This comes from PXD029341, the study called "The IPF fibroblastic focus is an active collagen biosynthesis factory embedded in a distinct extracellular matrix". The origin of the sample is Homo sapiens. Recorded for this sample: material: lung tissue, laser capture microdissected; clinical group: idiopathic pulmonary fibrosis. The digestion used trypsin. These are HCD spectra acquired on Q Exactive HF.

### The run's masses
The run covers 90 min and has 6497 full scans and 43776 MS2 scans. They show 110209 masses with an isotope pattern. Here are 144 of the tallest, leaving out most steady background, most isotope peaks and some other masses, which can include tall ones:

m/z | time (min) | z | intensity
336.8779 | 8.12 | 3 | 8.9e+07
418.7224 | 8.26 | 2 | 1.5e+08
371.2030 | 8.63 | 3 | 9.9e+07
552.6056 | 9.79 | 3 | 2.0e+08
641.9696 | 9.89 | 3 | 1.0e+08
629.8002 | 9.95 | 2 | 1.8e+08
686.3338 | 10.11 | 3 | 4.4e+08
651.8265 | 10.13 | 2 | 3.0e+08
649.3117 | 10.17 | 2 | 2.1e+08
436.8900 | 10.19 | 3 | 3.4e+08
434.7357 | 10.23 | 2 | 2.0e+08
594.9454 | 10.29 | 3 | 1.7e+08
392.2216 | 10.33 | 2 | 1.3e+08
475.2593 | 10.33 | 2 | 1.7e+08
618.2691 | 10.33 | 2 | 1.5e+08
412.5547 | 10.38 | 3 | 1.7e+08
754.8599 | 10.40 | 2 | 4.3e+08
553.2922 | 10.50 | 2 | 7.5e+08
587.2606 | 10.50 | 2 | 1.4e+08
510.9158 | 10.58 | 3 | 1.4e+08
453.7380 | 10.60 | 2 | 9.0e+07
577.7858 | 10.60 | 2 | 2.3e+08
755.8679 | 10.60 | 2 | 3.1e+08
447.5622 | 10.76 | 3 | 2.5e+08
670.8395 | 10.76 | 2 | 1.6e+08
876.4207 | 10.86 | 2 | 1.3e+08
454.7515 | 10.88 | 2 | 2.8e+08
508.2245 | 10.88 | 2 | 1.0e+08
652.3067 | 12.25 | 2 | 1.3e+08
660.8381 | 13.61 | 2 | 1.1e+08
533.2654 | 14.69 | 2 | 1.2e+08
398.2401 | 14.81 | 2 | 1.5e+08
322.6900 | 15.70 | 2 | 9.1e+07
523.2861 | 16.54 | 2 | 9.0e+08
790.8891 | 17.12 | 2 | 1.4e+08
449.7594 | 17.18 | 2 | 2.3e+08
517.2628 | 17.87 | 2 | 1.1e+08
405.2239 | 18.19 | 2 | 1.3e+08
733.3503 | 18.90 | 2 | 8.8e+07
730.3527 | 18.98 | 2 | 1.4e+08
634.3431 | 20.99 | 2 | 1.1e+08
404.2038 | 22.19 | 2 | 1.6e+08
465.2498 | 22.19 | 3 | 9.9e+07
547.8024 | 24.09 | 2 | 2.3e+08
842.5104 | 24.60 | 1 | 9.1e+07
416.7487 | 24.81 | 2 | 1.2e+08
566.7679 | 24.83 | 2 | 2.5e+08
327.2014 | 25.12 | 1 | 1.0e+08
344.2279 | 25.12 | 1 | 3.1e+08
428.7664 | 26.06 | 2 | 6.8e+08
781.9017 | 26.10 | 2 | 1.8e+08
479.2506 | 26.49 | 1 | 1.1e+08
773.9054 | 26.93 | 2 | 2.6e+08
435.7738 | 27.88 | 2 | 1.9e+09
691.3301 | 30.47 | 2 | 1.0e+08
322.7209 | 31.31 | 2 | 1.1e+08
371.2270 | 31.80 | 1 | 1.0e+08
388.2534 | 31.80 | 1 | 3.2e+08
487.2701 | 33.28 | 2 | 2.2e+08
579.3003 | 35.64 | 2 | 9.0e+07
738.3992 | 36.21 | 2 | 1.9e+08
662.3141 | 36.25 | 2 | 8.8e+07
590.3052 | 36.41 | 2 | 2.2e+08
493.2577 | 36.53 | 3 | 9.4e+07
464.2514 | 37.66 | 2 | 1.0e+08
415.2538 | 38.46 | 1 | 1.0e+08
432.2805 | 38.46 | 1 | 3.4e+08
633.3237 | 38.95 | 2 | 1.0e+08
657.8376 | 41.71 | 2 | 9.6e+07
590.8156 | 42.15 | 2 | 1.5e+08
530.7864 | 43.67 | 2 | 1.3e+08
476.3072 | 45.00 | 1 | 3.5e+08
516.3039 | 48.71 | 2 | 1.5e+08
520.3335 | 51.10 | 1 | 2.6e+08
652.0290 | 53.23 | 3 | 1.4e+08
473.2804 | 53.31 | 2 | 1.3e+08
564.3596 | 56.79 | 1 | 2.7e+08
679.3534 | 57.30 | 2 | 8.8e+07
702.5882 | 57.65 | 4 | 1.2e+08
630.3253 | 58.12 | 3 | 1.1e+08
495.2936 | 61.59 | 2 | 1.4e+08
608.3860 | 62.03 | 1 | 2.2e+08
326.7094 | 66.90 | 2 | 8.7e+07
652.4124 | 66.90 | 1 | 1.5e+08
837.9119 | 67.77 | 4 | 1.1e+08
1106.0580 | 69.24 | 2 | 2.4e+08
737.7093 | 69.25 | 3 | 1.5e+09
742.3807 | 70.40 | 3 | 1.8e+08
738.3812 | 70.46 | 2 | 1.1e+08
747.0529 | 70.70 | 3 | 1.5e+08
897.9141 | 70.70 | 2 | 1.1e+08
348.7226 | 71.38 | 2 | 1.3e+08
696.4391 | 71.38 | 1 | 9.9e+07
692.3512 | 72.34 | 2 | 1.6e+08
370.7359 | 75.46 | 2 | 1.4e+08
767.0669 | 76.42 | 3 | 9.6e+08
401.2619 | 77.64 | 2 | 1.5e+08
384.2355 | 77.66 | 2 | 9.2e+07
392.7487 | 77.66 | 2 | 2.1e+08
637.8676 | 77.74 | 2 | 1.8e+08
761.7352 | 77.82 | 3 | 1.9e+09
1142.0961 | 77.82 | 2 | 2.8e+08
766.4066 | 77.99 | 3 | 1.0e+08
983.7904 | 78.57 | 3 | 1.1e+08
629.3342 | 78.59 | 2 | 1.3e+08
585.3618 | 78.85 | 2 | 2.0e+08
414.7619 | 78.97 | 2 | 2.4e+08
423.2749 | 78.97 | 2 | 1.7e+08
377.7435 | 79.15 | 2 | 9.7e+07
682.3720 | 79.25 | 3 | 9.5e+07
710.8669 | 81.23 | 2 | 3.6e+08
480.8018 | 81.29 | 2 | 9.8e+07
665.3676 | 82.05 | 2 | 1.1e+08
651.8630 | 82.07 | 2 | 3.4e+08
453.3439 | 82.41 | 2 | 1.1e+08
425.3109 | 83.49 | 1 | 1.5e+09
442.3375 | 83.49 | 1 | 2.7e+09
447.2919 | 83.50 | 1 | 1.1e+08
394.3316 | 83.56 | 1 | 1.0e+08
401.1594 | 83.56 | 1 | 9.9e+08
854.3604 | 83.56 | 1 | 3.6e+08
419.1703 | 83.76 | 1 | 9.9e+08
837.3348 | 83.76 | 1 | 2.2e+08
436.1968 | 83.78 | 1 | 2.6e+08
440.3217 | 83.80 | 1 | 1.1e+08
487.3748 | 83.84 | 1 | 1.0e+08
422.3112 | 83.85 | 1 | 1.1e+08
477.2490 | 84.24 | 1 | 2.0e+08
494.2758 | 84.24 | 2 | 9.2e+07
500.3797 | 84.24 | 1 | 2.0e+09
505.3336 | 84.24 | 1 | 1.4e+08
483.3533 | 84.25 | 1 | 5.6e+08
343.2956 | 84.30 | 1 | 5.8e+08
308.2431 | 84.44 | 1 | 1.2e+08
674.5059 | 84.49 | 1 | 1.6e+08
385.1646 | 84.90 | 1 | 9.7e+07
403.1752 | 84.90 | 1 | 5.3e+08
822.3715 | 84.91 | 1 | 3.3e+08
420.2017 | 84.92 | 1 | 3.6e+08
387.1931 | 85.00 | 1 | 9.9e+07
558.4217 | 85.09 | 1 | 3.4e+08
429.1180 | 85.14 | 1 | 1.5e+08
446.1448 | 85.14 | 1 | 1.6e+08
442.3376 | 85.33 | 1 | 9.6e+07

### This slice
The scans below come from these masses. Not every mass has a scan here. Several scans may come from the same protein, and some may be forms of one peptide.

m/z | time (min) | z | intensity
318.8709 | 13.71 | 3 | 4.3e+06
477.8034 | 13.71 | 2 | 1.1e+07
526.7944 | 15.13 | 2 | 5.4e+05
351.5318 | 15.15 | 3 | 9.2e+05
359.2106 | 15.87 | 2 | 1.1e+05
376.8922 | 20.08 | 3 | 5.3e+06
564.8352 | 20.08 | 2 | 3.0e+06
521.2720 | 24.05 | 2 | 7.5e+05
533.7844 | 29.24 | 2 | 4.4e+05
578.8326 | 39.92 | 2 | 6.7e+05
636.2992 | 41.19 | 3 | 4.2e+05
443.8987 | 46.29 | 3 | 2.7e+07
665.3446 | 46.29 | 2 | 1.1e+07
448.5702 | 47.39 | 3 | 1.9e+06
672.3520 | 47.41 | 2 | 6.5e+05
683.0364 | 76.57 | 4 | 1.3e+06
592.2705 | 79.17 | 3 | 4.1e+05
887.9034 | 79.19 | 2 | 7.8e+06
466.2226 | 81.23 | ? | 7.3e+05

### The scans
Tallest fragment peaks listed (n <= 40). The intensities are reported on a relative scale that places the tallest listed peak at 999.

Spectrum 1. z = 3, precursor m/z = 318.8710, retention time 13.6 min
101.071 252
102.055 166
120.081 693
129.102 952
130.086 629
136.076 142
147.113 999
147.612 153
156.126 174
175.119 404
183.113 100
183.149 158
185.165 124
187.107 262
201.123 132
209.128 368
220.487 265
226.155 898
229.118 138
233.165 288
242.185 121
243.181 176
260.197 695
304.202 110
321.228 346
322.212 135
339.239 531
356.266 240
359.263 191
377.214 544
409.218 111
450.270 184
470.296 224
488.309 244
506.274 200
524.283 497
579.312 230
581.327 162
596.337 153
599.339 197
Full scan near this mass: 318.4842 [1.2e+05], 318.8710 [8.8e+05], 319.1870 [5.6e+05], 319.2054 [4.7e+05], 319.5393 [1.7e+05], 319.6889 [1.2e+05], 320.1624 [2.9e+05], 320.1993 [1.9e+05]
ID: KPIQEVLK
Confidence in the match: confident, 99%
Protein: All-trans-retinol dehydrogenase [NAD(+)] ADH1B (ADH1B, P00325) (or a close relative)
Ions assigned:
y1: 147.11
y2: 260.20
y3: 359.26
y4: 488.31
b2: 226.16
b3: 339.24
b5: 596.34
y1-H2O: 129.10
y1-NH3: 130.09
y2-H2O: 242.19
y4-H2O: 470.30
y5-NH3: 599.34
b2-NH3: 209.13
b3-H2O: 321.23
b3-NH3: 322.21
b4-NH3: 450.27
b5-NH3: 579.31
internal EV-CO: 201.12
internal EV: 229.12
immonium Q: 101.07
immonium E: 102.06

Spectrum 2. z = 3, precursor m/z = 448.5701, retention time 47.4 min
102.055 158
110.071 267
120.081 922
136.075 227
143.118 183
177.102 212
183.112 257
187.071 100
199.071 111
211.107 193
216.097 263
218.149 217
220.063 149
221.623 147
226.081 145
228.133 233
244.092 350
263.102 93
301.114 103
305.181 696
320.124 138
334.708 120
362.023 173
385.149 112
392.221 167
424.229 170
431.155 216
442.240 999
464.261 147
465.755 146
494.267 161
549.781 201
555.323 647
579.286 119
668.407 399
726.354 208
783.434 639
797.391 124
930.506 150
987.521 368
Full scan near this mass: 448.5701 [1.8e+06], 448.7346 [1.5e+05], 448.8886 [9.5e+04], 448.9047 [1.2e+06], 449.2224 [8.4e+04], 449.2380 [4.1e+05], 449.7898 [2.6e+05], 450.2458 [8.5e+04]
ID: unknown

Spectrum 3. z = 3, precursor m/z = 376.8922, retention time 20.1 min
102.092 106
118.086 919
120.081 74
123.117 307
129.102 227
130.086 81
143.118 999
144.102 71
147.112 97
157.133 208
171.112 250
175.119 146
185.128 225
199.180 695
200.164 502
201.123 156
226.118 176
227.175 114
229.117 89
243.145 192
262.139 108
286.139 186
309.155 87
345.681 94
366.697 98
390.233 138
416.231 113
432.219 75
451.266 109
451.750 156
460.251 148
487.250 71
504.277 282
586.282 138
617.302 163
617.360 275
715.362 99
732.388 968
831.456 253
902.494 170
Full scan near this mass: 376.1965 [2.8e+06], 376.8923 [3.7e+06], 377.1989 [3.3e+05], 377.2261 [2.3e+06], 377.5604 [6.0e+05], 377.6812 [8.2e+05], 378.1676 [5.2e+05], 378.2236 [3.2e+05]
ID: IIAVDINKDK
Confidence in the match: confident, 99%
Protein: All-trans-retinol dehydrogenase [NAD(+)] ADH1B (ADH1B, P00325) (or a close relative)
Ions assigned:
y1: 147.11
y2: 262.14
y3: 390.23
y4: 504.28
y5: 617.36
y6: 732.39
y6^2: 366.70
y7: 831.46
y7^2: 416.23
y8: 902.49
y8^2: 451.75
b2: 227.18
y1-H2O: 129.10
y1-NH3: 130.09
y4-NH3: 487.25
y6-NH3: 715.36
a2: 199.18
internal AVD: 286.14

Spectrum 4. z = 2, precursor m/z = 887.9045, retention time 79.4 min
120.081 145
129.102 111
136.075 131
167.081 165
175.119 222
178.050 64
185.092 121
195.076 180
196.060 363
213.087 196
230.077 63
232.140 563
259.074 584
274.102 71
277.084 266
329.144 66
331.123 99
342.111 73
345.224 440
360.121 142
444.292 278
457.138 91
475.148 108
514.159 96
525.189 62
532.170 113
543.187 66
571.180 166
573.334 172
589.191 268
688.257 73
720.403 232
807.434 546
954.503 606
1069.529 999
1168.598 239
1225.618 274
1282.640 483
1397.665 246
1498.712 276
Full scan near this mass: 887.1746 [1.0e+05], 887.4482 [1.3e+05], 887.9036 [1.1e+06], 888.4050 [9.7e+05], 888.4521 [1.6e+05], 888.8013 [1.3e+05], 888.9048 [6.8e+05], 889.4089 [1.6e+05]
ID: EM(ox)TDGGVDFSFEVIGR
Confidence in the match: confident, 99%
Protein: All-trans-retinol dehydrogenase [NAD(+)] ADH1B (ADH1B, P00325) (or a close relative)
Ions assigned:
y1: 175.12
y2: 232.14
y3: 345.22
y4: 444.29
y5: 573.33
y6: 720.40
y7: 807.43
y8: 954.50
y9: 1069.53
y10: 1168.60
y11: 1225.62
y12: 1282.64
y13: 1397.67
y14: 1498.71
b2: 277.08
b2-CH4SO: 213.09
b2-H2O: 259.07
b3-H2O: 360.12
b4-H2O: 475.15
b5-H2O: 532.17
b6-H2O: 589.19
b7-H2O: 688.26
internal DGG: 230.08
internal TDG: 274.10
internal DGGV: 329.14
internal TDGG: 331.12
immonium F: 120.08

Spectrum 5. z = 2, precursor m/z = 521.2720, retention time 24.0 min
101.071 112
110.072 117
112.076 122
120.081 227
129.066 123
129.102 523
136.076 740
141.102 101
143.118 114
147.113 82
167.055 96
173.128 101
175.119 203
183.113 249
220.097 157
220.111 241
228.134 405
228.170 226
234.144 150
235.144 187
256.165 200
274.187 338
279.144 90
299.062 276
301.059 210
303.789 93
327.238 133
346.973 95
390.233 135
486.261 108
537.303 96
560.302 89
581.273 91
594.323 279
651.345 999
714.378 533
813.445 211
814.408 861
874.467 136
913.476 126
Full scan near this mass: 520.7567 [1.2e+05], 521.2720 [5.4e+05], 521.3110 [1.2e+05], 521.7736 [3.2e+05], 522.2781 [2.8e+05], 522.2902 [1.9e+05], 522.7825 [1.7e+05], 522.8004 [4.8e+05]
ID: GAVYGGFK(fo)SK
Confidence in the match: probable, 90%
Protein: All-trans-retinol dehydrogenase [NAD(+)] ADH1B (ADH1B, P00325)
Ions assigned:
y1: 147.11
y2: 234.14
y3: 390.23
y4: 537.30
y5: 594.32
y6: 651.35
y7: 814.41
y8: 913.48
b2: 129.07
b3: 228.13
y1-H2O: 129.10
a2: 101.07
immonium F: 120.08
immonium Y: 136.08

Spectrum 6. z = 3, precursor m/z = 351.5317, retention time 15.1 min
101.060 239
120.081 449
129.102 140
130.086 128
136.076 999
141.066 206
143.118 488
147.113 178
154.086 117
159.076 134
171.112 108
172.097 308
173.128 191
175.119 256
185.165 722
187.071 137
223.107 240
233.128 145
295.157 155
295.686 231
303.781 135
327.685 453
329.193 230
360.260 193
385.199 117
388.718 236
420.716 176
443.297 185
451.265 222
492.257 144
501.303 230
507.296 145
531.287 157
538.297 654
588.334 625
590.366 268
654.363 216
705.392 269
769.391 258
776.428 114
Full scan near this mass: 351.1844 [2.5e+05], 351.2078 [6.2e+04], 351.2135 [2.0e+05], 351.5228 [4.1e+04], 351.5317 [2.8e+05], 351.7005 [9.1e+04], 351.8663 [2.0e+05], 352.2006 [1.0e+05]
ID: LVADFM(ox)AK(me)K
Confidence in the match: probable, 90%
Protein: All-trans-retinol dehydrogenase [NAD(+)] ADH1B (ADH1B, P00325) (or a close relative)
Ions assigned:
y1: 147.11
y3: 360.26
y4: 507.30
y5: 654.36
y5^2: 327.69
y6: 769.39
y6^2: 385.20
y7^2: 420.72
y1-H2O: 129.10
y1-NH3: 130.09
y4-CH4SO: 443.30
y5-CH4SO: 590.37
y5-CH4SO^2: 295.69
y6-CH4SO: 705.39
y7-CH4SO: 776.43
y7-CH4SO^2: 388.72
a2: 185.17
immonium F: 120.08

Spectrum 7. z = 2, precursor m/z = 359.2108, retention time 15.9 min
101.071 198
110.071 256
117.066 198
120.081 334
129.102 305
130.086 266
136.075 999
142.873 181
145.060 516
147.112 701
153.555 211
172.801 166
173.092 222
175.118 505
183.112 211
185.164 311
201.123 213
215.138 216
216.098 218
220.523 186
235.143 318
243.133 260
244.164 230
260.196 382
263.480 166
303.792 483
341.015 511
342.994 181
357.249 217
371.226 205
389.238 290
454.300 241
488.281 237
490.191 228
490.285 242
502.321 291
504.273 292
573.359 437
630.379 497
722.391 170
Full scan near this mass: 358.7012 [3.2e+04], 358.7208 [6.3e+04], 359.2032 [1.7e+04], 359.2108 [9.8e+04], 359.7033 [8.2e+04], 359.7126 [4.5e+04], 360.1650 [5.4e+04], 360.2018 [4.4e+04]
ID: SGAIIEK
Confidence in the match: likely, 75%
Other contenders: SGAIEIK [unlikely, 20%]
Protein: Queuosine-tRNA galactosyltransferase (B3GNTL1, Q67FW5), if the peptide is right
Ions assigned, taking the likeliest candidate:
y1: 147.11
y3: 389.24
y4: 502.32
y5: 573.36
y6: 630.38
b2: 145.06
b3: 216.10
y1-H2O: 129.10
y1-NH3: 130.09
y3-H2O: 371.23
a2: 117.07

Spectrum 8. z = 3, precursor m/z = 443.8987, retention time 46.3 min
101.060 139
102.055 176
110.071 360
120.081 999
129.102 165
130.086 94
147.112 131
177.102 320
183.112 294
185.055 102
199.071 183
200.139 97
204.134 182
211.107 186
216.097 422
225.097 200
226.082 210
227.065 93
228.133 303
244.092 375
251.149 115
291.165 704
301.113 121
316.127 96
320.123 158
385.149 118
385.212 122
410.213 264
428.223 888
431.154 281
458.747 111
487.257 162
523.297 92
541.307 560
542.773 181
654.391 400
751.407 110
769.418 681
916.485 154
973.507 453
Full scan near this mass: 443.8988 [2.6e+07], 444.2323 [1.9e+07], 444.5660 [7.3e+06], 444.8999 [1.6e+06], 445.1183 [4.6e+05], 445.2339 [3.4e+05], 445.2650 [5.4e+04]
ID: INEGFDLLHSGK
Confidence in the match: confident, 99%
Protein: All-trans-retinol dehydrogenase [NAD(+)] ADH1B (ADH1B, P00325) (or a close relative)
Ions assigned:
y1: 147.11
y2: 204.13
y3: 291.17
y4: 428.22
y5: 541.31
y6: 654.39
y7: 769.42
y7^2: 385.21
y8: 916.49
y8^2: 458.75
y9: 973.51
y9^2: 487.26
b2: 228.13
y1-H2O: 129.10
y1-NH3: 130.09
y4-H2O: 410.21
y5-H2O: 523.30
y7-H2O: 751.41
y10-H2O^2: 542.77
b2-NH3: 211.11
a2: 200.14
internal NE-CO: 216.10
internal HS: 225.10
internal NE-H2O: 226.08
internal NE: 244.09
internal LH: 251.15
internal NEG: 301.11
internal GFD: 320.12
immonium E: 102.06
immonium H: 110.07
immonium F: 120.08

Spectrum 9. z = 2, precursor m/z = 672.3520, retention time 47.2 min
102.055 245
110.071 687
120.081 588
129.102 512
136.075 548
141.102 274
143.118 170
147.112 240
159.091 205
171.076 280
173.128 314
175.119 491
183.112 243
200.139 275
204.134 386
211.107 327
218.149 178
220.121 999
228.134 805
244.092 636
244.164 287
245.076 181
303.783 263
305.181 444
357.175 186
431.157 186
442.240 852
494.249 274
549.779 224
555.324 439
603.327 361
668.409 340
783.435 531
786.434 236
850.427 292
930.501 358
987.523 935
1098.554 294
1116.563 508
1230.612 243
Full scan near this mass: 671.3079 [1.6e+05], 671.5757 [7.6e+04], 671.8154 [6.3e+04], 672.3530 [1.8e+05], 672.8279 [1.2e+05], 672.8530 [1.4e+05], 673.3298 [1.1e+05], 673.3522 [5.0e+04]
ID: no reliable match

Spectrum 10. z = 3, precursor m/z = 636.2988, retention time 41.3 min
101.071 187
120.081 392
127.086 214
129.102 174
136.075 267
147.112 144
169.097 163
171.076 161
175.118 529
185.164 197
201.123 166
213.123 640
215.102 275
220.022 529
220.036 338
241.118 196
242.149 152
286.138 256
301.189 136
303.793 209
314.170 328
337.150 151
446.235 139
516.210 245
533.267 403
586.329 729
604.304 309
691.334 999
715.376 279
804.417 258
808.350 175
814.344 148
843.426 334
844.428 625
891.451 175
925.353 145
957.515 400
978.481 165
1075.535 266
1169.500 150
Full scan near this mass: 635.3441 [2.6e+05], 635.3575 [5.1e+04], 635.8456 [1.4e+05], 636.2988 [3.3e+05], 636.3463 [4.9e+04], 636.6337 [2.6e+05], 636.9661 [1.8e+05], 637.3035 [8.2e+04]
ID: unidentified

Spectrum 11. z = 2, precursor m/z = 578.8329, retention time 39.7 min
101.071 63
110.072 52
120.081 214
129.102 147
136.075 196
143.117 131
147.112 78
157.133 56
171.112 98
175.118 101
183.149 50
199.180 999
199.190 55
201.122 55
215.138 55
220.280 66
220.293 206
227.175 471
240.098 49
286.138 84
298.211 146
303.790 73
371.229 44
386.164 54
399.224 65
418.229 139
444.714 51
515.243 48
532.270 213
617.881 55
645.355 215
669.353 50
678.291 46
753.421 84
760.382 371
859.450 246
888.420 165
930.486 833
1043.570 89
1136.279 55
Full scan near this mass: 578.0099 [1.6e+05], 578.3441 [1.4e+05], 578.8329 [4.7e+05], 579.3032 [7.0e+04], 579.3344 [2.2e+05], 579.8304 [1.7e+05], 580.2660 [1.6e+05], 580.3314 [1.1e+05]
Relative to scan 3, the neutral mass is about 28.00 Da heavier. Recurring here: that scan's b2 and y1. Shifted by that mass: that scan's y3 to 418.23, y4 to 532.27, y5 to 645.36, y6 to 760.38, y7 to 859.45.
ID: IIAVDINK(fo)DK
Confidence in the match: probable, 90%
Protein: All-trans-retinol dehydrogenase [NAD(+)] ADH1B (ADH1B, P00325) (or a close relative)
Ions assigned:
y1: 147.11
y3: 418.23
y4: 532.27
y5: 645.36
y6: 760.38
y7: 859.45
y8: 930.49
y9: 1043.57
b2: 227.18
b3: 298.21
y1-H2O: 129.10
y4-NH3: 515.24
a2: 199.18
internal AV-CO: 143.12
internal AV: 171.11
internal AVD: 286.14
internal NK(fo)D: 386.16
internal IAVD: 399.22

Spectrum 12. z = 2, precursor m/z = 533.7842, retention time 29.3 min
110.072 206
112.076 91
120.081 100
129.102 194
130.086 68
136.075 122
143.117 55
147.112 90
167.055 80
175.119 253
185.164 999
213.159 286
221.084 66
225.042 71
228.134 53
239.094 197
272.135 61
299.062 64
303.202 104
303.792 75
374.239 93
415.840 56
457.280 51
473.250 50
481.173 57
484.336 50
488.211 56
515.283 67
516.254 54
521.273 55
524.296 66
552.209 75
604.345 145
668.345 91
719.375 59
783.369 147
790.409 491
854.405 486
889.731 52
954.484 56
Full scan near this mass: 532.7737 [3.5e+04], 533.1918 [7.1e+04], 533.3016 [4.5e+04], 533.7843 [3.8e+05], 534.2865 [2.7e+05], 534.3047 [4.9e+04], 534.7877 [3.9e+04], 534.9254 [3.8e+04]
Relative to scan 6, the neutral mass is about 13.98 Da heavier. The peaks in common include that scan's y1. Shifted by that mass: scan 6's y3 to 374.24, y4 to 521.27, y5 to 668.35, y6 to 783.37.
ID: LVADFM(ox)AK(fo)K
Confidence in the match: probable, 90%
Protein: All-trans-retinol dehydrogenase [NAD(+)] ADH1B (ADH1B, P00325) (or a close relative)
Ions assigned:
y1: 147.11
y2: 303.20
y3: 374.24
y4: 521.27
y5: 668.35
y6: 783.37
y7: 854.41
b2: 213.16
y1-H2O: 129.10
y1-NH3: 130.09
y5-CH4SO: 604.35
y6-CH4SO: 719.38
y7-CH4SO: 790.41
a2: 185.16
internal AK(fo): 228.13
internal ADFM(ox): 481.17
immonium F: 120.08

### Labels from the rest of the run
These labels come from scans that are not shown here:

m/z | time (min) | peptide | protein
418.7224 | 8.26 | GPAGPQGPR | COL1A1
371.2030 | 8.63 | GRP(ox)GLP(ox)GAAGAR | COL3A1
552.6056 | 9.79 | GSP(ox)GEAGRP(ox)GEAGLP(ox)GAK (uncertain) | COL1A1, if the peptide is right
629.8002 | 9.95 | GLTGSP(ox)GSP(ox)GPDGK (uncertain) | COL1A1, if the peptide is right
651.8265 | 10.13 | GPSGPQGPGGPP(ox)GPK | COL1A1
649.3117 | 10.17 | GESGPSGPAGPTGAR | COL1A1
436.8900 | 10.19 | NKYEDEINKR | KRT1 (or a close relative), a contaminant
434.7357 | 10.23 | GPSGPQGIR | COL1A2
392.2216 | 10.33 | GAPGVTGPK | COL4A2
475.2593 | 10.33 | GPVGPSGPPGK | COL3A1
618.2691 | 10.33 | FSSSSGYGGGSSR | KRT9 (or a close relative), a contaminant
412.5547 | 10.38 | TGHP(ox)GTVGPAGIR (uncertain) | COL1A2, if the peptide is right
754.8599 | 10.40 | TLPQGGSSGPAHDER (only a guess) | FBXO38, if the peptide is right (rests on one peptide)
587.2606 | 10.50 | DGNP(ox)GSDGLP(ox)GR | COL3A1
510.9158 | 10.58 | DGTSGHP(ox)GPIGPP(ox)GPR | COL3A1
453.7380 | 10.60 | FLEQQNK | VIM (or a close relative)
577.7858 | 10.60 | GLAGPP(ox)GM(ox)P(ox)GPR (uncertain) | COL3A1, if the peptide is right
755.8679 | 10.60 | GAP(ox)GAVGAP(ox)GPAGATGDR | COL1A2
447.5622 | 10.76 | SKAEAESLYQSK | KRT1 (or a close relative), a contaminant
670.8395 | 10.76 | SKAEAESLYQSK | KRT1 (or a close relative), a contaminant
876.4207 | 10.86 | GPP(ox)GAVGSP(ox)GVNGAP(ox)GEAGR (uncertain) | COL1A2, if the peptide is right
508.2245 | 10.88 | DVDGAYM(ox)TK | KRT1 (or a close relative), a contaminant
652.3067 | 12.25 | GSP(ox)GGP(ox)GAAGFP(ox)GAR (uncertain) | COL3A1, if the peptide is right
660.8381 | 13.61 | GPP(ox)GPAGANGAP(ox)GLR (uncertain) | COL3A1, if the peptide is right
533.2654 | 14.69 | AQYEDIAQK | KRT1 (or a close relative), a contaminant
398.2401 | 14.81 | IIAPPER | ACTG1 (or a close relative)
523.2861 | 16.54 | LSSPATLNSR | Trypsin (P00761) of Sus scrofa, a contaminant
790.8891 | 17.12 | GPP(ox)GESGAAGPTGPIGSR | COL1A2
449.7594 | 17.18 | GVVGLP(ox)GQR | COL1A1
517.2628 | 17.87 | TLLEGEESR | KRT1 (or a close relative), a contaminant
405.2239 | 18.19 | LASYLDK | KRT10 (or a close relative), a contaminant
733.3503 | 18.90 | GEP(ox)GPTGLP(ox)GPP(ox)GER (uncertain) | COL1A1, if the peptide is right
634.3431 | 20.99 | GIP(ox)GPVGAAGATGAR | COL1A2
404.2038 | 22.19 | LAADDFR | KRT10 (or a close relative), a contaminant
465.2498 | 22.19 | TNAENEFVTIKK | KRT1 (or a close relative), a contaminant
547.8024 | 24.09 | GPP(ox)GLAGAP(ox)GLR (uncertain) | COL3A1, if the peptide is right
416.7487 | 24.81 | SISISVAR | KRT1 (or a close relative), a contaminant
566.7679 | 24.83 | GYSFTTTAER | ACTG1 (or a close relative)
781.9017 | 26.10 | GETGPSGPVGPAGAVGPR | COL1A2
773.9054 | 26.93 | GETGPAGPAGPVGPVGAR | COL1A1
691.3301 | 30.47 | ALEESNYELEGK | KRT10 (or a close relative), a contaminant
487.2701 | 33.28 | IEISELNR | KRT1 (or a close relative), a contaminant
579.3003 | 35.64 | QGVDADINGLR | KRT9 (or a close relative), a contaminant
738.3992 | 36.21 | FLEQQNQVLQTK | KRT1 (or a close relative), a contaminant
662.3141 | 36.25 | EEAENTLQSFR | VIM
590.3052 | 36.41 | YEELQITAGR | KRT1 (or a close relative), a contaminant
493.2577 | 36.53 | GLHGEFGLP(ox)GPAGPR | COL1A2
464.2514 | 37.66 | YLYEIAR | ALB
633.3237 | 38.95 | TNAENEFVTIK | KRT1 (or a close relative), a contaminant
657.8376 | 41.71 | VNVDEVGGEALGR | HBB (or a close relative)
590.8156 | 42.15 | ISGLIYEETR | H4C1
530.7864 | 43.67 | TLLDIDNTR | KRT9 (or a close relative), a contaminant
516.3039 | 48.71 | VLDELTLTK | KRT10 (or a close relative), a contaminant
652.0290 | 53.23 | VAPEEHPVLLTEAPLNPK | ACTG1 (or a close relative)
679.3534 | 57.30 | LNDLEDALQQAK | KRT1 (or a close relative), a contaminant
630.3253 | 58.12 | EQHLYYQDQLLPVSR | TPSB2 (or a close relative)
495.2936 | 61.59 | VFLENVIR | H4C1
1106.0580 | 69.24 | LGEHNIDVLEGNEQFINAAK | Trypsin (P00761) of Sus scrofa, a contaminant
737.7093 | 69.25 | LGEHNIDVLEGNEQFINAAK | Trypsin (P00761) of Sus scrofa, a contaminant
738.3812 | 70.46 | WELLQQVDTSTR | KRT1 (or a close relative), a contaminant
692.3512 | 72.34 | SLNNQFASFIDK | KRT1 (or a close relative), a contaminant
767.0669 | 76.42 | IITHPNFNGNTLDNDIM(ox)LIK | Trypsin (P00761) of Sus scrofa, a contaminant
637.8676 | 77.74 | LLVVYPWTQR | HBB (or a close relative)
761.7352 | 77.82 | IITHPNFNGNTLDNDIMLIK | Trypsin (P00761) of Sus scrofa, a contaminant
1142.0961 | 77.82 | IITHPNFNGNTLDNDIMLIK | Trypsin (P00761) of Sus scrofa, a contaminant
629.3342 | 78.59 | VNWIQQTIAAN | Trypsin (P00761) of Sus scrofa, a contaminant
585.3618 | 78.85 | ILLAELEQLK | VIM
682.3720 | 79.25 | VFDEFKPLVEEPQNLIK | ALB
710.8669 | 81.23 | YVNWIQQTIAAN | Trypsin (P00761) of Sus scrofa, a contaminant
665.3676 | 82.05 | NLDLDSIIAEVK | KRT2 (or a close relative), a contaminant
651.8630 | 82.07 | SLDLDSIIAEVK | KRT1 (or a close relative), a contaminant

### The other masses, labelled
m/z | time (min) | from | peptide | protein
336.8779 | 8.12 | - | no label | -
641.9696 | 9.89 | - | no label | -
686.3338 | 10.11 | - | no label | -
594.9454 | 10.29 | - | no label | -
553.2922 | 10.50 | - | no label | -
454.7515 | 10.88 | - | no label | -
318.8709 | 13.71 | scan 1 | KPIQEVLK | ADH1B (or a close relative)
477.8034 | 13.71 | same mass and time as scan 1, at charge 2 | KPIQEVLK | ADH1B (or a close relative)
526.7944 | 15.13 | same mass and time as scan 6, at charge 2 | LVADFM(ox)AK(me)K | ADH1B (or a close relative)
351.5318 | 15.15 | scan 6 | LVADFM(ox)AK(me)K | ADH1B (or a close relative)
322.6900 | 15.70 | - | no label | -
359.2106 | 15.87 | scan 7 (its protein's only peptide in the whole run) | SGAIIEK (uncertain) | B3GNTL1, if the peptide is right (rests on one peptide)
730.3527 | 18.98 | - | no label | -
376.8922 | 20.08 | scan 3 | IIAVDINKDK | ADH1B (or a close relative)
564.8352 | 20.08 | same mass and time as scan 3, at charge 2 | IIAVDINKDK | ADH1B (or a close relative)
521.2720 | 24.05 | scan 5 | GAVYGGFK(fo)SK | ADH1B
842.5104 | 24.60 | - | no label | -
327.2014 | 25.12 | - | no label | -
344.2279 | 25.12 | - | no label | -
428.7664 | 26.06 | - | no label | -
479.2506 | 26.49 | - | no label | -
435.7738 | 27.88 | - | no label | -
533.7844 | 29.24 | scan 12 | LVADFM(ox)AK(fo)K | ADH1B (or a close relative)
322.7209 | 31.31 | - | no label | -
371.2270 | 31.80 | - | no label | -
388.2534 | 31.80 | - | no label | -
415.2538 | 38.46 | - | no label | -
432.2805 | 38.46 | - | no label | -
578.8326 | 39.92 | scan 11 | IIAVDINK(fo)DK | ADH1B (or a close relative)
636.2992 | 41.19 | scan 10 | no label | -
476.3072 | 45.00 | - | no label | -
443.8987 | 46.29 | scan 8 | INEGFDLLHSGK | ADH1B (or a close relative)
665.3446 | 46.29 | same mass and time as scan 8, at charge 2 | INEGFDLLHSGK | ADH1B (or a close relative)
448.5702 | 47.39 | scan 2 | no label | -
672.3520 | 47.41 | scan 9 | no label | -
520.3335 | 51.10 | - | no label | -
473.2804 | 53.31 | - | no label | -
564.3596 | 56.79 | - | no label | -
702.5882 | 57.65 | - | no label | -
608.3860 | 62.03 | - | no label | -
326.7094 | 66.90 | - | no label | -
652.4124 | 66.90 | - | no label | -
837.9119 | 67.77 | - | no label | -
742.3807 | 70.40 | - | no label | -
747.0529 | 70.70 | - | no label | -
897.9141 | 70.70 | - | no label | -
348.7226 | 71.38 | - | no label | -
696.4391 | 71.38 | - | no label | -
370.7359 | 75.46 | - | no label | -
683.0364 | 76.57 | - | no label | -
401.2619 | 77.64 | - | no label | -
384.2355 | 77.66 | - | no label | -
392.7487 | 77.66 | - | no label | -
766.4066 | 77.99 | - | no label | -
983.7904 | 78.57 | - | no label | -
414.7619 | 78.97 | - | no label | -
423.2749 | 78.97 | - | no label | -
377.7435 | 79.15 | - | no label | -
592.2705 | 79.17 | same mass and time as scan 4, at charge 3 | EM(ox)TDGGVDFSFEVIGR | ADH1B (or a close relative)
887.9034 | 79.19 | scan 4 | EM(ox)TDGGVDFSFEVIGR | ADH1B (or a close relative)
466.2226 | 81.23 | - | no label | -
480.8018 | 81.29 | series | likely a PEG-type polymer or detergent, one of a series with steps of C2H4O | -
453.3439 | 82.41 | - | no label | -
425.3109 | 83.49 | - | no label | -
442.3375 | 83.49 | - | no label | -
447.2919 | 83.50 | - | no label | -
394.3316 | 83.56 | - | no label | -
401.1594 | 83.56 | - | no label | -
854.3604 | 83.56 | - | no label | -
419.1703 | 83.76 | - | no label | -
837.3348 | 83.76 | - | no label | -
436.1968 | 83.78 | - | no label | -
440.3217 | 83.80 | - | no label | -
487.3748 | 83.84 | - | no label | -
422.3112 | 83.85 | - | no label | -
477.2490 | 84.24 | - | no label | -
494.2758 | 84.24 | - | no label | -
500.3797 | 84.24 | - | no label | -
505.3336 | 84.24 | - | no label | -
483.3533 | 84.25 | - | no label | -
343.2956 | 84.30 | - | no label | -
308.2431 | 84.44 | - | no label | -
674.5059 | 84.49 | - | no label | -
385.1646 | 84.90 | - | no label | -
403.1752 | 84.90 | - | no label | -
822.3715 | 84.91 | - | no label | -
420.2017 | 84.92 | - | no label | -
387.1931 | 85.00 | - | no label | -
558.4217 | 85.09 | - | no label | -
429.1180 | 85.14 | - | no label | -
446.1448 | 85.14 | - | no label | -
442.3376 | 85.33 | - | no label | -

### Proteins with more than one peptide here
- Scans 1, 3, 4, 5, 6, 8, 11 and 12: 6 peptides of All-trans-retinol dehydrogenase [NAD(+)] ADH1B (ADH1B, P00325). These scans cover residues 220-229, 249-272, 317-326, 332-340 and 356-367 of its 375 residues. 5 of the peptides could also come from a close relative.